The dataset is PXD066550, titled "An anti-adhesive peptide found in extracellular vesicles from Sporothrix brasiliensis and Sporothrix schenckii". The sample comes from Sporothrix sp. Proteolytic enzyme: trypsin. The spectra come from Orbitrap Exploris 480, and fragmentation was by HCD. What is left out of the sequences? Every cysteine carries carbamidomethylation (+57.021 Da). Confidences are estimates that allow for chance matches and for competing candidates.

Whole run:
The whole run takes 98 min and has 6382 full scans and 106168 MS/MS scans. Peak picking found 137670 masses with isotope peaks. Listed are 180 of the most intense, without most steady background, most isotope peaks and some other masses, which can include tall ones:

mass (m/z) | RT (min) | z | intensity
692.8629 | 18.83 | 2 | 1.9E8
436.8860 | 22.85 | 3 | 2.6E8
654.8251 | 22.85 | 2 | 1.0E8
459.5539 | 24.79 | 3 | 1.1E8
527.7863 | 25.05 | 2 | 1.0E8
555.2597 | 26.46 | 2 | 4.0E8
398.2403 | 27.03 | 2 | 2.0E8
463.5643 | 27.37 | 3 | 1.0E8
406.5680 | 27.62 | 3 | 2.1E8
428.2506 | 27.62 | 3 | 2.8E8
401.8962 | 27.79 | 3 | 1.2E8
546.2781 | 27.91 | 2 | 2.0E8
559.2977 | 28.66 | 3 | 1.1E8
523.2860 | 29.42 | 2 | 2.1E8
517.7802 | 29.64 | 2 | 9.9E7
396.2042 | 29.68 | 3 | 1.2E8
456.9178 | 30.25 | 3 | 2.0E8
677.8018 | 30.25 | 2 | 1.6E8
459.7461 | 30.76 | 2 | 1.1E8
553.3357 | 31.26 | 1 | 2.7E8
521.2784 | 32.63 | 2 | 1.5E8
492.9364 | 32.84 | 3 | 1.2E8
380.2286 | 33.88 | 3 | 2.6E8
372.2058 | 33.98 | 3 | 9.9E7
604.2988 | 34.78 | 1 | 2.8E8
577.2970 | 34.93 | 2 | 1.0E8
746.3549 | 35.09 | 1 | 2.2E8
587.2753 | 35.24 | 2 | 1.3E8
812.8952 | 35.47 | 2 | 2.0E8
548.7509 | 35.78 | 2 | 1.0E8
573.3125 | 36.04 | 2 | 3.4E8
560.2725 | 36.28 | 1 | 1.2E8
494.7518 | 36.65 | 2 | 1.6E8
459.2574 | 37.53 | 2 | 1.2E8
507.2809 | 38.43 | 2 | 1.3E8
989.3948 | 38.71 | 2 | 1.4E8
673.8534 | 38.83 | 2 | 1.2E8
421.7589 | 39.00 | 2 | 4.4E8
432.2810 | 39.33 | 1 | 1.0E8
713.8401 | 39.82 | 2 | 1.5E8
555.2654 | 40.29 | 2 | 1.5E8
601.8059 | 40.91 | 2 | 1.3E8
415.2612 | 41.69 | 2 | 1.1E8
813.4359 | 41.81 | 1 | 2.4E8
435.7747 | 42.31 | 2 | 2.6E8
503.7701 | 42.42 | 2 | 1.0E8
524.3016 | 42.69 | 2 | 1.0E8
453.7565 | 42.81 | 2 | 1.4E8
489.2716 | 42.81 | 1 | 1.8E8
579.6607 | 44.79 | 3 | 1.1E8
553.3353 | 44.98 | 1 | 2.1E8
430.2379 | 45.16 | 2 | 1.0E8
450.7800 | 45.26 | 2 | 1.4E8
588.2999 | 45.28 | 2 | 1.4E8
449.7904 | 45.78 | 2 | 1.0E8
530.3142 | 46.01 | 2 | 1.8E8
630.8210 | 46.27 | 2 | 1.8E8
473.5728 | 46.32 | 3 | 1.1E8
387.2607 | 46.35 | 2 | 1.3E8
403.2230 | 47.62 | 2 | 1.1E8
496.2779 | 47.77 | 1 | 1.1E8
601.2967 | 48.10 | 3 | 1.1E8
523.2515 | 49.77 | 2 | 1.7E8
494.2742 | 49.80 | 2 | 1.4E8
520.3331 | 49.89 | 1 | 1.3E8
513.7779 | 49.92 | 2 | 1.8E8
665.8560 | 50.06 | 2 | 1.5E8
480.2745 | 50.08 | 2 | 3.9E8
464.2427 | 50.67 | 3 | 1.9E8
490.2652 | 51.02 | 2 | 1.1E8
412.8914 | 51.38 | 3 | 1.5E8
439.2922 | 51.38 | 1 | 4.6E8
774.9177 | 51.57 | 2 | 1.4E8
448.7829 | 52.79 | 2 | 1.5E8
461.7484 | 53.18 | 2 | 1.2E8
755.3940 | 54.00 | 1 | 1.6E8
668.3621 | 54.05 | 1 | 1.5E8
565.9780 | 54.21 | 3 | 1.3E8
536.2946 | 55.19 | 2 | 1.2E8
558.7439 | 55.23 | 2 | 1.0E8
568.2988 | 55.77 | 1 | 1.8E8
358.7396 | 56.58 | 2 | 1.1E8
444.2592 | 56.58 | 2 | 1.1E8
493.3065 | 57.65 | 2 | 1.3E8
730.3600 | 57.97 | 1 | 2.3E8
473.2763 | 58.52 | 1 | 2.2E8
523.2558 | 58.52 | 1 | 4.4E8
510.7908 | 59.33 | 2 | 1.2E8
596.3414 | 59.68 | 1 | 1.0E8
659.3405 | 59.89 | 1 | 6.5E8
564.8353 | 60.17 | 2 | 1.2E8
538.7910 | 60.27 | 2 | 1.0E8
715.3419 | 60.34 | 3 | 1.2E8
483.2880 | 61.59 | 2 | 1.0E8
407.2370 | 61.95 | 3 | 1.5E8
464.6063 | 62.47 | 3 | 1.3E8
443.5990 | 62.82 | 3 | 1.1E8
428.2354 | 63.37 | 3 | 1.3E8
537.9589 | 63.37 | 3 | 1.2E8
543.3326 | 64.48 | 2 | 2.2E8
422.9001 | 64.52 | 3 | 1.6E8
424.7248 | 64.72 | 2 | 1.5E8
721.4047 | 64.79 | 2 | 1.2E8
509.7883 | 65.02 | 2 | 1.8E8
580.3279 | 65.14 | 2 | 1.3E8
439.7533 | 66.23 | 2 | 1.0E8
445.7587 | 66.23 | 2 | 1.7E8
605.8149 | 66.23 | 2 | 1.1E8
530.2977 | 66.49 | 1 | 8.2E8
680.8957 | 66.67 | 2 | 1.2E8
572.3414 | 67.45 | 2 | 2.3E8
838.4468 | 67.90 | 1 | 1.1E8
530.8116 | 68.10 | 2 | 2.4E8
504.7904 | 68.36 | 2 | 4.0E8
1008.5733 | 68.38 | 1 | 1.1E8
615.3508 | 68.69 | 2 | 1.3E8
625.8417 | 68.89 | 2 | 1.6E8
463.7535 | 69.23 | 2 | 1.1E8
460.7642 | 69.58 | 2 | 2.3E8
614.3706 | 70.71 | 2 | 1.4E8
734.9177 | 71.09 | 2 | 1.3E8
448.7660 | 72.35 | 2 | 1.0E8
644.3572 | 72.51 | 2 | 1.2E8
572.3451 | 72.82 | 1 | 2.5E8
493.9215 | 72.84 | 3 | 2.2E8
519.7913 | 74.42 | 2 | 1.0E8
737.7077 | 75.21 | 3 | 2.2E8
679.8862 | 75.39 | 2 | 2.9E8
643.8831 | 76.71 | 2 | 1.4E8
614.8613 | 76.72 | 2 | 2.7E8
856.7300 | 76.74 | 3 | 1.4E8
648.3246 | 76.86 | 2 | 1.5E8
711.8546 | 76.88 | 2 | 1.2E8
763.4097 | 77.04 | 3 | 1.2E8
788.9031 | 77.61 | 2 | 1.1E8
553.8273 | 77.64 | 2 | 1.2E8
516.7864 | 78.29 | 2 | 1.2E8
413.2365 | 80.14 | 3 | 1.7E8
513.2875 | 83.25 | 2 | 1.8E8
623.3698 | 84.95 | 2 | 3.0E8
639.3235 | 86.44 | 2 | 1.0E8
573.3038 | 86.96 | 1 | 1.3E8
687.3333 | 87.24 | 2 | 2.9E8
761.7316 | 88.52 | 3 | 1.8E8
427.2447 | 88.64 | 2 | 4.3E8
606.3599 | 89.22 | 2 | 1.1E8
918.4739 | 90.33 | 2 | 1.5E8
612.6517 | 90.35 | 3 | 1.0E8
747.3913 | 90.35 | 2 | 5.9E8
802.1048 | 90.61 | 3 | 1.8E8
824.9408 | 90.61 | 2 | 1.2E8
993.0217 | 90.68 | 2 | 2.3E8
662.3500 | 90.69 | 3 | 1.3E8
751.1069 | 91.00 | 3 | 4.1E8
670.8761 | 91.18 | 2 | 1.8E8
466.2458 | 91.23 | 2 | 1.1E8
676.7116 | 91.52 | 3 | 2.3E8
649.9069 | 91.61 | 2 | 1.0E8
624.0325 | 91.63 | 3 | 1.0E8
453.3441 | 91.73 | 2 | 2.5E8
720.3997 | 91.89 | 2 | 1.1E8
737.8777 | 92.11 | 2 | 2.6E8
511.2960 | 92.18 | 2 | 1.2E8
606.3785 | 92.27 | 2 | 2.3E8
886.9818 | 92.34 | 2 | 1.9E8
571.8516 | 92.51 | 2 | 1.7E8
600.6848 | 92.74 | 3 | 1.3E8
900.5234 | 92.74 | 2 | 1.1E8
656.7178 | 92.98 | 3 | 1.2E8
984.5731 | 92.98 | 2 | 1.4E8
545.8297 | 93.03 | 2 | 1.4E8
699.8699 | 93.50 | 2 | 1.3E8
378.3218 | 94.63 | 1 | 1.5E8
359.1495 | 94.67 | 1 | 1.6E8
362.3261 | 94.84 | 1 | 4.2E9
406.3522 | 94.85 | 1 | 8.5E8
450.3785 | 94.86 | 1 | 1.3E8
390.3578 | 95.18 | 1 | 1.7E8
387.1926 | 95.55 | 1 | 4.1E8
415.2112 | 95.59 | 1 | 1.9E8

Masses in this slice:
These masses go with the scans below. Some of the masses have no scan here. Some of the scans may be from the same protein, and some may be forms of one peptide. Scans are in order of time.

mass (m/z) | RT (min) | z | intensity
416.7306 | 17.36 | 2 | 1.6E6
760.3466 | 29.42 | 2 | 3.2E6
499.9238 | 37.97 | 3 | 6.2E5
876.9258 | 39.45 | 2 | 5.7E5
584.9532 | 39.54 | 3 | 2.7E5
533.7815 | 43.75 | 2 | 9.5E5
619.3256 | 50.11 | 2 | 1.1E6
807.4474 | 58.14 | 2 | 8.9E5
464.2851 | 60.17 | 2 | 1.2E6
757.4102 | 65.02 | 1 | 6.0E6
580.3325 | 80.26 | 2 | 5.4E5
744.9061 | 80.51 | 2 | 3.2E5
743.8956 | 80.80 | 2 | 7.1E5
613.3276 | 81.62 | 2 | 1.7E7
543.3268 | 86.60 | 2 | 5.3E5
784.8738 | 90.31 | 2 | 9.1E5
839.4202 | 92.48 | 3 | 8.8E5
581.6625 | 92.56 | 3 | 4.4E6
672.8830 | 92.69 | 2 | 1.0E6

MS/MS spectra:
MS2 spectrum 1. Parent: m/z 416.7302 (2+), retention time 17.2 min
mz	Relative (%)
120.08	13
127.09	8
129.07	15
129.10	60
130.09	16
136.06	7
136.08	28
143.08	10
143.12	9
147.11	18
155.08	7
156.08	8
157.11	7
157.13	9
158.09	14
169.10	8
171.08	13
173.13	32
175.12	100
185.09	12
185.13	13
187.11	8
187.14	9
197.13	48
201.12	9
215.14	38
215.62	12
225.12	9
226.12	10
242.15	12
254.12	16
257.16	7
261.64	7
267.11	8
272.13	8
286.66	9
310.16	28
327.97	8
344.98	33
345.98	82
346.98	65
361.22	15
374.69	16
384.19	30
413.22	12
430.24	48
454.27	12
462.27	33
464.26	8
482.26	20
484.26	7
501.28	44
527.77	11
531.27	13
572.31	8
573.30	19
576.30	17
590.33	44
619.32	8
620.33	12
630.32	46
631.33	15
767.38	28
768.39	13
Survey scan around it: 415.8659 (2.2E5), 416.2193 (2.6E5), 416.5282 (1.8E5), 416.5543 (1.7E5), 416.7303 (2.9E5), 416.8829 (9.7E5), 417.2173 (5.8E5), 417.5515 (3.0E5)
Proposed sequence: EIQTSVR - medium, 80%
Source protein: Histone H2B (HTB1, A0ABP0D1C8, Sporothrix eucalyptigena), if the peptide is right
Assigned peaks: 175.12 y1, 361.22 y3, 462.27 y4, 590.33 y5, 157.11 y1-H2O, 158.09 y1-NH3, 257.16 y2-NH3, 572.31 y5-H2O, 573.30 y5-NH3, 286.66 y5-H2O(2+), 225.12 b2-H2O, 215.14 a2

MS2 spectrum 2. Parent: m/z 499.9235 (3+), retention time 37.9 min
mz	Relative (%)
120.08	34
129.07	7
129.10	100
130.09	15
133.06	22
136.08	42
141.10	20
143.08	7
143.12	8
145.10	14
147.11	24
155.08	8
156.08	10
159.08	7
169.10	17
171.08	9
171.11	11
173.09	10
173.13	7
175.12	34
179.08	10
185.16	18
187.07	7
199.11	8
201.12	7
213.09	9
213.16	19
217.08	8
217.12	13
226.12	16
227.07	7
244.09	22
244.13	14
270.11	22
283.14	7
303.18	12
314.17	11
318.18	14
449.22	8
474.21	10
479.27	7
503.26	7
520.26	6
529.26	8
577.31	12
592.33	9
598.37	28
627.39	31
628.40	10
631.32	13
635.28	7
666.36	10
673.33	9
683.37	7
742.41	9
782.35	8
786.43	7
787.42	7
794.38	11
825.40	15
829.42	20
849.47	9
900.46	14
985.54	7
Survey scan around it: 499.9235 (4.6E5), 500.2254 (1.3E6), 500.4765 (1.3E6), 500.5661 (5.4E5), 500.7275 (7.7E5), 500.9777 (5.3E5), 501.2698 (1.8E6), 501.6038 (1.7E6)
Proposed sequence: DQAPTDKDPELLR - fairly high, 90%
Source protein: DNA-directed RNA polymerase subunit (SEUCBS140593_010694, A0ABP0D208, Sporothrix eucalyptigena)
Assigned peaks: 175.12 y1, 627.39 y5, 742.41 y6, 985.54 y8, 592.33 y10(2+), 244.09 b2, 683.37 y12-NH3(2+), 227.07 b2-NH3

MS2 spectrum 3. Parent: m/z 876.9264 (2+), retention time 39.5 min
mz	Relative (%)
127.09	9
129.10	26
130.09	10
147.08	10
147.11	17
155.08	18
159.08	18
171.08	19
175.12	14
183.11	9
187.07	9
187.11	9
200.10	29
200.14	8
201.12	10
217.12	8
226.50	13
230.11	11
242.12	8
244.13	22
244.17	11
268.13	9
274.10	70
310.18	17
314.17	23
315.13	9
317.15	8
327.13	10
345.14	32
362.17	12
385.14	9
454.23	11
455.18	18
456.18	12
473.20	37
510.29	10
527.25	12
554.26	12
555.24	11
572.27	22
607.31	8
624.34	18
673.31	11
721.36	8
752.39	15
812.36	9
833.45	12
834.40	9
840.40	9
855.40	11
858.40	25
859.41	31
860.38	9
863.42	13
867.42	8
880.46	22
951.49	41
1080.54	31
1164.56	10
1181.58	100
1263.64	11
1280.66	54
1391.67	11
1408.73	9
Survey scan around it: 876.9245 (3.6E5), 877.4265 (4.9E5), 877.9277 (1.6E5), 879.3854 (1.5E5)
Proposed sequence: TGDAQVTEAQQNSLYK - high, 99%
Source protein: DNA-directed RNA polymerase subunit (SEUCBS140593_010694, A0ABP0D208, Sporothrix eucalyptigena)
Assigned peaks: 147.11 y1, 310.18 y2, 510.29 y4, 624.34 y5, 880.46 y7, 951.49 y8, 1080.54 y9, 1181.58 y10, 1280.66 y11, 159.08 b2, 274.10 b3, 345.14 b4, 473.20 b5, 572.27 b6, 129.10 y1-H2O, 130.09 y1-NH3, 607.31 y5-NH3, 863.42 y7-NH3, 1164.56 y10-NH3, 327.13 b4-H2O, 456.18 b5-NH3, 554.26 b6-H2O, 555.24 b6-NH3, 317.15 a4, 183.11 int(VT-H2O), 187.07 int(DA), 200.10 int(AQ), 201.12 int(VT), 315.13 int(DAQ)

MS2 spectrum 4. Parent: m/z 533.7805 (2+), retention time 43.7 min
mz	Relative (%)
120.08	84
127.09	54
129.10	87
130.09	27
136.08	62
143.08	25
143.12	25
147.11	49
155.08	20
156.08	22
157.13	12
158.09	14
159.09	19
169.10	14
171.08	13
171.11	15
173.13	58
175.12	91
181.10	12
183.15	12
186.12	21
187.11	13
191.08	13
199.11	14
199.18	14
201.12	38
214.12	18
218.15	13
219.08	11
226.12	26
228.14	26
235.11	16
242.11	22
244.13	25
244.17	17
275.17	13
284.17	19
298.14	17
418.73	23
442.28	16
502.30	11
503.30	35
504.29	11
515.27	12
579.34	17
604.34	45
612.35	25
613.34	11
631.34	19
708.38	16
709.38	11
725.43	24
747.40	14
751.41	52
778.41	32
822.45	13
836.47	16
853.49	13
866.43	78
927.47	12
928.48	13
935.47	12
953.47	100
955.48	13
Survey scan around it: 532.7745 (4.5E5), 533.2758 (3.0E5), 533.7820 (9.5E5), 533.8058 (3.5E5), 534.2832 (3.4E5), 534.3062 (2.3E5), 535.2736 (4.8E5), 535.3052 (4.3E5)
Proposed sequence: ISDFTSIQR - high, 99%
Source protein: a variant or close relative of dynamin GTPase (msp1, A0ABP0CWT1, Sporothrix eucalyptigena)
Assigned peaks: 175.12 y1, 503.30 y4, 604.34 y5, 751.41 y6, 866.43 y7, 953.47 y8, 201.12 b2, 158.09 y1-NH3, 298.14 b3-H2O, 173.13 a2, 120.08 immonium F

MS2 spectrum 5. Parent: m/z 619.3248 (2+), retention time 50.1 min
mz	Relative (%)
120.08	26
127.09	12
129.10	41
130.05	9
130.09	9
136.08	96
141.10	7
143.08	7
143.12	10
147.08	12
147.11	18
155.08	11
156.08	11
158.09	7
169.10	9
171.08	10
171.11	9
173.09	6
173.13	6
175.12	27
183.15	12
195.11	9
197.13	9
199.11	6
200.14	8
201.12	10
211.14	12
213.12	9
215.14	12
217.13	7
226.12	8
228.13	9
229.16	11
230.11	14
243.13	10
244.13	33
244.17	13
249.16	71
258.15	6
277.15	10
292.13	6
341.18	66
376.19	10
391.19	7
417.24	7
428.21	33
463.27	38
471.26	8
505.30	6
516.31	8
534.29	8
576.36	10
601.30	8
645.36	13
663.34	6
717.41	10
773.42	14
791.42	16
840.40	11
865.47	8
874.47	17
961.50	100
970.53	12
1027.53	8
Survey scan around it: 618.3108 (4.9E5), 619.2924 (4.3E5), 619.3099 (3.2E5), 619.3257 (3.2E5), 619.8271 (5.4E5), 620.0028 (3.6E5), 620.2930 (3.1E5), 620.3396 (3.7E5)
Proposed sequence: YISTQEVLER - high, 99%
Source protein: DNA-directed RNA polymerase subunit (SEUCBS140593_010694, A0ABP0D208, Sporothrix eucalyptigena)
Assigned peaks: 175.12 y1, 417.24 y3, 516.31 y4, 645.36 y5, 773.42 y6, 874.47 y7, 961.50 y8, 277.15 b2, 158.09 y1-NH3, 249.16 a2, 136.08 immonium Y

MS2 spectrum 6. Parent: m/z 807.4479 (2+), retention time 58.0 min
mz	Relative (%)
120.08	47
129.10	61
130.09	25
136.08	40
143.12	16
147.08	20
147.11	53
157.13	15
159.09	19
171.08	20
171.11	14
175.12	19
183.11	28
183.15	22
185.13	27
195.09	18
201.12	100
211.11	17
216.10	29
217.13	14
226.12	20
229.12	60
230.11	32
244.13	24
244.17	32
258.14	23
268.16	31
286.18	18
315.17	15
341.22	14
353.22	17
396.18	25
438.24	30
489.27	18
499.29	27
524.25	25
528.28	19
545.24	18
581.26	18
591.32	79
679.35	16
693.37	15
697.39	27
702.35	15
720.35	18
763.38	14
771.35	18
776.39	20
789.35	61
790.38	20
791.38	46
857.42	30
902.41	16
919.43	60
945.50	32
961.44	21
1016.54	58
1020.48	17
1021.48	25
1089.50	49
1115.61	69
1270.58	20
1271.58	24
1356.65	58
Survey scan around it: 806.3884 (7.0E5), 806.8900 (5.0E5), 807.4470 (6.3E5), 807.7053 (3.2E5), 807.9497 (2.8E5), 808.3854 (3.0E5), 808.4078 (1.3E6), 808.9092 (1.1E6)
Proposed sequence: LATNVVATNIQAGVDK - fairly high, 90%
Source protein: dynamin GTPase (msp1, A0ABP0CWT1, Sporothrix eucalyptigena)
Assigned peaks: 147.11 y1, 489.27 y5, 945.50 y9, 1016.54 y10, 1115.61 y11, 185.13 b2, 286.18 b3, 499.29 b5, 129.10 y1-H2O, 130.09 y1-NH3, 244.13 y2-H2O, 268.16 b3-H2O, 157.13 a2, 315.17 int(TNV)

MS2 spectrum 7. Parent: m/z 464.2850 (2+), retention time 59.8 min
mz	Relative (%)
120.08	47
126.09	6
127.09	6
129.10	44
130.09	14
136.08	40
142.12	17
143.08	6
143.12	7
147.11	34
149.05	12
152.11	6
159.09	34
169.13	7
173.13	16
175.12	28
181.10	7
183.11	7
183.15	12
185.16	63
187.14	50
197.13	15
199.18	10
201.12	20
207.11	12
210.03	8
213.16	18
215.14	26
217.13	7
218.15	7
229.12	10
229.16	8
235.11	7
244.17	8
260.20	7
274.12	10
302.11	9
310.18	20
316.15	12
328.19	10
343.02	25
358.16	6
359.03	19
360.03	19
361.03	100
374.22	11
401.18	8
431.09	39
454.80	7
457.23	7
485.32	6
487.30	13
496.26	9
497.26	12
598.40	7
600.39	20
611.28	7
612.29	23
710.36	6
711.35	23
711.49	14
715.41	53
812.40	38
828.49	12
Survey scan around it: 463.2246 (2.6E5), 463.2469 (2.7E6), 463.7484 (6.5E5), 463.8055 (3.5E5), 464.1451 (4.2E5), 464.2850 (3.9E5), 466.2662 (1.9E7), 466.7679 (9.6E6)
Proposed sequence: VLDLLAQR - high, 99%
Source protein: dynamin GTPase (msp1, A0ABP0CWT1, Sporothrix eucalyptigena)
Assigned peaks: 175.12 y1, 374.22 y3, 487.30 y4, 600.39 y5, 715.41 y6, 828.49 y7, 213.16 b2, 328.19 b3, 310.18 b3-H2O, 185.16 a2

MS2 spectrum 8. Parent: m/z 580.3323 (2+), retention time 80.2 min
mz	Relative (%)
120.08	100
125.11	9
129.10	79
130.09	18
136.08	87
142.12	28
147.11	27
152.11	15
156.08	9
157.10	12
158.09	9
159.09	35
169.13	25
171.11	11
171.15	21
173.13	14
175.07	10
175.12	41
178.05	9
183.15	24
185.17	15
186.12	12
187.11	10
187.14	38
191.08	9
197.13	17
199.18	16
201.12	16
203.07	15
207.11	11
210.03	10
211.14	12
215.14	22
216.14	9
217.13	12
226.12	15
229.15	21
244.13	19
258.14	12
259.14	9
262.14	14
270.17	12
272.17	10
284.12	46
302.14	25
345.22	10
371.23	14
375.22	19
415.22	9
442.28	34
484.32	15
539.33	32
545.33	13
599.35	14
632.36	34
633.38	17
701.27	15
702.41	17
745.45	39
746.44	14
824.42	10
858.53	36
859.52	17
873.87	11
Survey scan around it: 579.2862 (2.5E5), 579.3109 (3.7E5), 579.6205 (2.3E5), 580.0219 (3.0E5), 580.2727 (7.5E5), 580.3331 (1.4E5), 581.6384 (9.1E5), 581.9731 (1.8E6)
Proposed sequence: DSVLISGILDK - high, 99%
Source protein: DNA-directed RNA polymerase subunit (SEUCBS140593_010694, A0ABP0D208, Sporothrix eucalyptigena)
Assigned peaks: 147.11 y1, 262.14 y2, 375.22 y3, 545.33 y5, 632.36 y6, 745.45 y7, 858.53 y8, 203.07 b2, 302.14 b3, 415.22 b4, 129.10 y1-H2O, 130.09 y1-NH3, 244.13 y2-H2O, 284.12 b3-H2O, 175.07 a2, 258.14 int(ISG)

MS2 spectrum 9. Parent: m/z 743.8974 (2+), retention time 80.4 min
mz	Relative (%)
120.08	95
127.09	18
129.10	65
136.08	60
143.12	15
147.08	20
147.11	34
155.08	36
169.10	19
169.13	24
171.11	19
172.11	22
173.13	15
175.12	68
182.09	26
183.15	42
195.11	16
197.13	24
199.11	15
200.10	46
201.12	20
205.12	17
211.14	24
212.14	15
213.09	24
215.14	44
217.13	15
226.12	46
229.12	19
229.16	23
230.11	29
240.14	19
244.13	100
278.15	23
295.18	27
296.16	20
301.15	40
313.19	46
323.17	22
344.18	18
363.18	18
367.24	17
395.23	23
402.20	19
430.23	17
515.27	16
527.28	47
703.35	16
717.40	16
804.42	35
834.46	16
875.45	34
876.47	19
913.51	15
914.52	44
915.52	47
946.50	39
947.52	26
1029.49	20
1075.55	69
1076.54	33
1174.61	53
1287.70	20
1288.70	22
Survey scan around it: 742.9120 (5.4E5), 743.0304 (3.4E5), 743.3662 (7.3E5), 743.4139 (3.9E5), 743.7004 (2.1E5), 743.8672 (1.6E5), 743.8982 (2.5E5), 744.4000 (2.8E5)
Proposed sequence: QAIVEAASSILNDR - high, 99%
Source protein: dynamin GTPase (msp1, A0ABP0CWT1, Sporothrix eucalyptigena)
Assigned peaks: 175.12 y1, 717.40 y6, 804.42 y7, 875.45 y8, 946.50 y9, 1075.55 y10, 1174.61 y11, 1287.70 y12, 200.10 b2, 313.19 b3, 182.09 b2-H2O, 295.18 b3-H2O, 296.16 b3-NH3, 395.23 b4-NH3, 172.11 a2, 230.11 int(AAS), 1288.70 y12 M+1

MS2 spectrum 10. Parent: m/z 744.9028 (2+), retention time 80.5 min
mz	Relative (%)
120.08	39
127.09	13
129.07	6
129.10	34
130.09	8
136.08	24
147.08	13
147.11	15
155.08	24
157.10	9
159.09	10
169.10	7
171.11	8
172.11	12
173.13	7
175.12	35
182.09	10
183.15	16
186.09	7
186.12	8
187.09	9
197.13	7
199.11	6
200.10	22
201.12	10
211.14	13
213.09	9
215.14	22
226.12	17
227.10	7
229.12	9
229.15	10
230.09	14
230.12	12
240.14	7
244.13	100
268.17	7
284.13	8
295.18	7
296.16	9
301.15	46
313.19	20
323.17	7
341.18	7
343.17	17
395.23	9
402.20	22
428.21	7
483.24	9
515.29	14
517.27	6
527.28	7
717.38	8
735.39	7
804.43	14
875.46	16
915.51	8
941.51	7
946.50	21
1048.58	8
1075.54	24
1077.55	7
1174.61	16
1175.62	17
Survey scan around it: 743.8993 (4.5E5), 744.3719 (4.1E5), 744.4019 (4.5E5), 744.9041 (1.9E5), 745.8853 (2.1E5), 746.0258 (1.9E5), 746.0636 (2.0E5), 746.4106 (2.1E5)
Proposed sequence: QAIVEAASSILNDR at M+2 - high, 99%
Source protein: dynamin GTPase (msp1, A0ABP0CWT1, Sporothrix eucalyptigena)
Assigned peaks: 175.12 y1, 517.27 y4, 717.38 y6, 804.43 y7, 875.46 y8, 946.50 y9, 1075.54 y10, 1174.61 y11, 200.10 b2, 313.19 b3, 182.09 b2-H2O, 295.18 b3-H2O, 296.16 b3-NH3, 395.23 b4-NH3, 172.11 a2, 1175.62 y11 M+1

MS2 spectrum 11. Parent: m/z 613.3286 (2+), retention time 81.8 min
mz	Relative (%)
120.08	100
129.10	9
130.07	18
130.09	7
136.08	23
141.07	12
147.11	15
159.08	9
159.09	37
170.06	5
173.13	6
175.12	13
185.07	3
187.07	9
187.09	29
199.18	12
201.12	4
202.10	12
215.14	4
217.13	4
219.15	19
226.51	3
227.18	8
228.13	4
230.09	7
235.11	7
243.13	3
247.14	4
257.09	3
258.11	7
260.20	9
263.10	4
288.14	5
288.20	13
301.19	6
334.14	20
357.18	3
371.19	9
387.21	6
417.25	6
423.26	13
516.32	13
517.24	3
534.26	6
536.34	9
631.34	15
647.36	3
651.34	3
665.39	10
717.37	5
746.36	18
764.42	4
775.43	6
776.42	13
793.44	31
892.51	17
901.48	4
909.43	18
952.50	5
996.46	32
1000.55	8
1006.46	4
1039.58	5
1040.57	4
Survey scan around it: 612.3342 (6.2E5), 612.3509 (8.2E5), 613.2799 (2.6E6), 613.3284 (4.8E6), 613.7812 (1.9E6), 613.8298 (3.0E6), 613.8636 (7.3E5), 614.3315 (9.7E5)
Proposed sequence: ADFVQELYLK - high, 99%
Source protein: ATP synthase F0 subcomplex subunit H atp14 (ATP14, A0ABP0BKS0, Sporothrix eucalyptigena)
Assigned peaks: 147.11 y1, 260.20 y2, 423.26 y3, 536.34 y4, 665.39 y5, 793.44 y6, 892.51 y7, 1039.58 y8, 187.07 b2, 334.14 b3, 129.10 y1-H2O, 130.09 y1-NH3, 775.43 y6-H2O, 776.42 y6-NH3, 159.08 a2, 215.14 int(EL-CO), 219.15 int(FV-CO), 228.13 int(VQ), 235.11 int(DF-CO), 243.13 int(EL), 247.14 int(FV), 258.11 int(QE), 263.10 int(DF), 357.18 int(VQE), 371.19 int(QEL), 534.26 int(QELY), 120.08 immonium F, 136.08 immonium Y

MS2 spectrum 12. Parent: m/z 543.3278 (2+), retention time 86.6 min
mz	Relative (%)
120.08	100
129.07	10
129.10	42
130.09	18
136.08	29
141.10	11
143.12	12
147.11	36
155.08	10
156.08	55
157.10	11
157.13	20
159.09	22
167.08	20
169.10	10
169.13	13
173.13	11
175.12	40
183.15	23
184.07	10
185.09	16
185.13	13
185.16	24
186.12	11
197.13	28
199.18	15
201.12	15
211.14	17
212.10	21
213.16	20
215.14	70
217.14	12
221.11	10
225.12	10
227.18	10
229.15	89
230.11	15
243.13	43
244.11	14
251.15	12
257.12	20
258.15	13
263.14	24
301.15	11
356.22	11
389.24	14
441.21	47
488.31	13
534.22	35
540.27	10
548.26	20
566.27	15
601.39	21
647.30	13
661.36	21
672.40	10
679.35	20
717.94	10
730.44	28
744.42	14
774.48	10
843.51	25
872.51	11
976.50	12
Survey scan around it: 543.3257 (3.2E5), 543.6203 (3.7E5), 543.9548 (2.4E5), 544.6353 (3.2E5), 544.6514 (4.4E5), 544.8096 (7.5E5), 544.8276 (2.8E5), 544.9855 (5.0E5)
Proposed sequence: ELLELVLEK - high, 99%
Source protein: dynamin GTPase (msp1, A0ABP0CWT1, Sporothrix eucalyptigena)
Assigned peaks: 147.11 y1, 389.24 y3, 488.31 y4, 601.39 y5, 730.44 y6, 843.51 y7, 243.13 b2, 356.22 b3, 129.10 y1-H2O, 130.09 y1-NH3, 258.15 y2-H2O, 225.12 b2-H2O, 215.14 a2

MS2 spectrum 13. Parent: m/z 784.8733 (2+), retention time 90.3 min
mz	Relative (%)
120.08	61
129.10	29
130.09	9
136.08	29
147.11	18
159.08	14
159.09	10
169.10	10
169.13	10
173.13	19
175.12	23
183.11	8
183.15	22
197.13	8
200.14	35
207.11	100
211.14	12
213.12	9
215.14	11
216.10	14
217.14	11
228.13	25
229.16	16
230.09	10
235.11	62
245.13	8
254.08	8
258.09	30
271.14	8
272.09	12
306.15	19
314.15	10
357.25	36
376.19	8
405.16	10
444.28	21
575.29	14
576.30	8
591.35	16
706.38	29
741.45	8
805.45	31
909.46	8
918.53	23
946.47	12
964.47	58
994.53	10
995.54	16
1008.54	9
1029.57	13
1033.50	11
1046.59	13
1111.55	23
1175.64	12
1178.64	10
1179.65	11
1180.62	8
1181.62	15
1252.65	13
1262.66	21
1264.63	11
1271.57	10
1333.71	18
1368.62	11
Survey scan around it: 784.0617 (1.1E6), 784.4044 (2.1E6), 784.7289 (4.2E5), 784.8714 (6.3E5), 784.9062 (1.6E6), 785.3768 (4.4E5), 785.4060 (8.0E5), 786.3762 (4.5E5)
Proposed sequence: SLPCFPEFDTSLR - fairly high, 85%
Source protein: DNA-directed RNA polymerase subunit (SEUCBS140593_010694, A0ABP0D208, Sporothrix eucalyptigena)
Assigned peaks: 175.12 y1, 964.47 y8, 1111.55 y9, 1271.57 y10, 1368.62 y11, 946.47 y8-H2O, 183.11 b2-H2O, 173.13 a2, 120.08 immonium F

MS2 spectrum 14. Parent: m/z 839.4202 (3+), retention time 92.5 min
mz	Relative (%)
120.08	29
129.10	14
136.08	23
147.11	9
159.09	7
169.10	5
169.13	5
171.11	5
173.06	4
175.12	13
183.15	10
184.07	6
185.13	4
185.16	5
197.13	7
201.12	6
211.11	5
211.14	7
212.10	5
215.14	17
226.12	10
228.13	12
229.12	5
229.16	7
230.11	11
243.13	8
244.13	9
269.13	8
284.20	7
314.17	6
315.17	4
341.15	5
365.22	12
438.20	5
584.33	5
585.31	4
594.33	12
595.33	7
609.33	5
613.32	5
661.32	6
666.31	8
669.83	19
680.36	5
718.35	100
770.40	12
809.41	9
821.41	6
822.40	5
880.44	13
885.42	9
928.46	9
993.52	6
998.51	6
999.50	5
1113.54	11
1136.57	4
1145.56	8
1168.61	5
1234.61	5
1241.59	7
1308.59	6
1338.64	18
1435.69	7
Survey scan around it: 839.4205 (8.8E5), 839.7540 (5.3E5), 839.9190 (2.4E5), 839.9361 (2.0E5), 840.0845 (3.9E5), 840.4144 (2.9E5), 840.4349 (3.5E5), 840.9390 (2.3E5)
Proposed sequence: VQYNDRPLSAESYLAESLDAFK - fairly high, 90%
Source protein: dynamin GTPase (msp1, A0ABP0CWT1, Sporothrix eucalyptigena)
Assigned peaks: 147.11 y1, 365.22 y3, 680.36 y6, 809.41 y7, 880.44 y8, 993.52 y9, 228.13 b2, 129.10 y1-H2O, 211.11 b2-NH3, 314.17 int(LAE), 120.08 immonium F, 136.08 immonium Y

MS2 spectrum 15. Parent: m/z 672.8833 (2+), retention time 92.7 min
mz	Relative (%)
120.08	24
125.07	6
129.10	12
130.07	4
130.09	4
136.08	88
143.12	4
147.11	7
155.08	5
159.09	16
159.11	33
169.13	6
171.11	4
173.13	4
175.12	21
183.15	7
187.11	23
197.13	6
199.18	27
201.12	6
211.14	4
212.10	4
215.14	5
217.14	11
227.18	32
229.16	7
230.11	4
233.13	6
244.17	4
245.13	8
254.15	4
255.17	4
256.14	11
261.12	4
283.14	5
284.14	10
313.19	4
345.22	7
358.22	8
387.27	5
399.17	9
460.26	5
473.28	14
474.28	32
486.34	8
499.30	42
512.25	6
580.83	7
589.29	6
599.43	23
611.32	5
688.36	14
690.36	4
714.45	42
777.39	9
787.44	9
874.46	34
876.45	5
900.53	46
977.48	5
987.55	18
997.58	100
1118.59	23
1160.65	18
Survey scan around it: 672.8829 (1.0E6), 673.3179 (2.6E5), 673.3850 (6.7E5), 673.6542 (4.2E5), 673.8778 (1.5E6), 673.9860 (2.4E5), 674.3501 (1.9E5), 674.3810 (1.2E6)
Proposed sequence: ILMLSVVEDAVR - high, 99%
Source protein: DNA-directed RNA polymerase subunit (SEUCBS140593_010694, A0ABP0D208, Sporothrix eucalyptigena)
Assigned peaks: 175.12 y1, 345.22 y3, 460.26 y4, 589.29 y5, 688.36 y6, 787.44 y7, 874.46 y8, 987.55 y9, 1118.59 y10, 227.18 b2, 358.22 b3, 199.18 a2

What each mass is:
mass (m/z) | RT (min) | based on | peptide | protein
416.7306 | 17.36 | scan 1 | EIQTSVR (uncertain) | HTB1, if the peptide is right
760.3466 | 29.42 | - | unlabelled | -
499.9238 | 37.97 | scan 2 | DQAPTDKDPELLR | DNA-directed RNA polymerase subunit (A0ABP0D208)
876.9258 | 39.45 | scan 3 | TGDAQVTEAQQNSLYK | DNA-directed RNA polymerase subunit (A0ABP0D208)
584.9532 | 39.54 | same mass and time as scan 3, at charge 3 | TGDAQVTEAQQNSLYK | DNA-directed RNA polymerase subunit (A0ABP0D208)
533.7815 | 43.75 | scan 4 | ISDFTSIQR | a variant or close relative of msp1
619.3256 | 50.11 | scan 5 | YISTQEVLER | DNA-directed RNA polymerase subunit (A0ABP0D208)
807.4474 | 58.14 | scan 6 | LATNVVATNIQAGVDK | msp1
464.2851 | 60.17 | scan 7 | VLDLLAQR | msp1
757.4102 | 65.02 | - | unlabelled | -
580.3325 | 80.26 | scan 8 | DSVLISGILDK | DNA-directed RNA polymerase subunit (A0ABP0D208)
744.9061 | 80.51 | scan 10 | QAIVEAASSILNDR at M+2 | msp1
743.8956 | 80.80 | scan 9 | QAIVEAASSILNDR | msp1
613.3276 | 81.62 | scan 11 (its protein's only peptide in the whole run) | ADFVQELYLK | ATP14 (rests on one peptide)
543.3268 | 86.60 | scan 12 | ELLELVLEK | msp1
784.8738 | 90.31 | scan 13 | SLPCFPEFDTSLR | DNA-directed RNA polymerase subunit (A0ABP0D208)
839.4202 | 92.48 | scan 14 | VQYNDRPLSAESYLAESLDAFK | msp1
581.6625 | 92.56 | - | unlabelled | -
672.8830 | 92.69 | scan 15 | ILMLSVVEDAVR | DNA-directed RNA polymerase subunit (A0ABP0D208)

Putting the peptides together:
- Scans 2, 3, 5, 8, 13 and 15: 6 peptides of DNA-directed RNA polymerase subunit (SEUCBS140593_010694, A0ABP0D208, Sporothrix eucalyptigena). These scans cover residues 328-337, 387-402, 783-793, 876-888, 976-988 and 1536-1547 of its 1737 residues.
- Scans 4, 6, 7, 9, 10, 12 and 14: 6 peptides of dynamin GTPase (msp1, A0ABP0CWT1, Sporothrix eucalyptigena) or of its close relatives.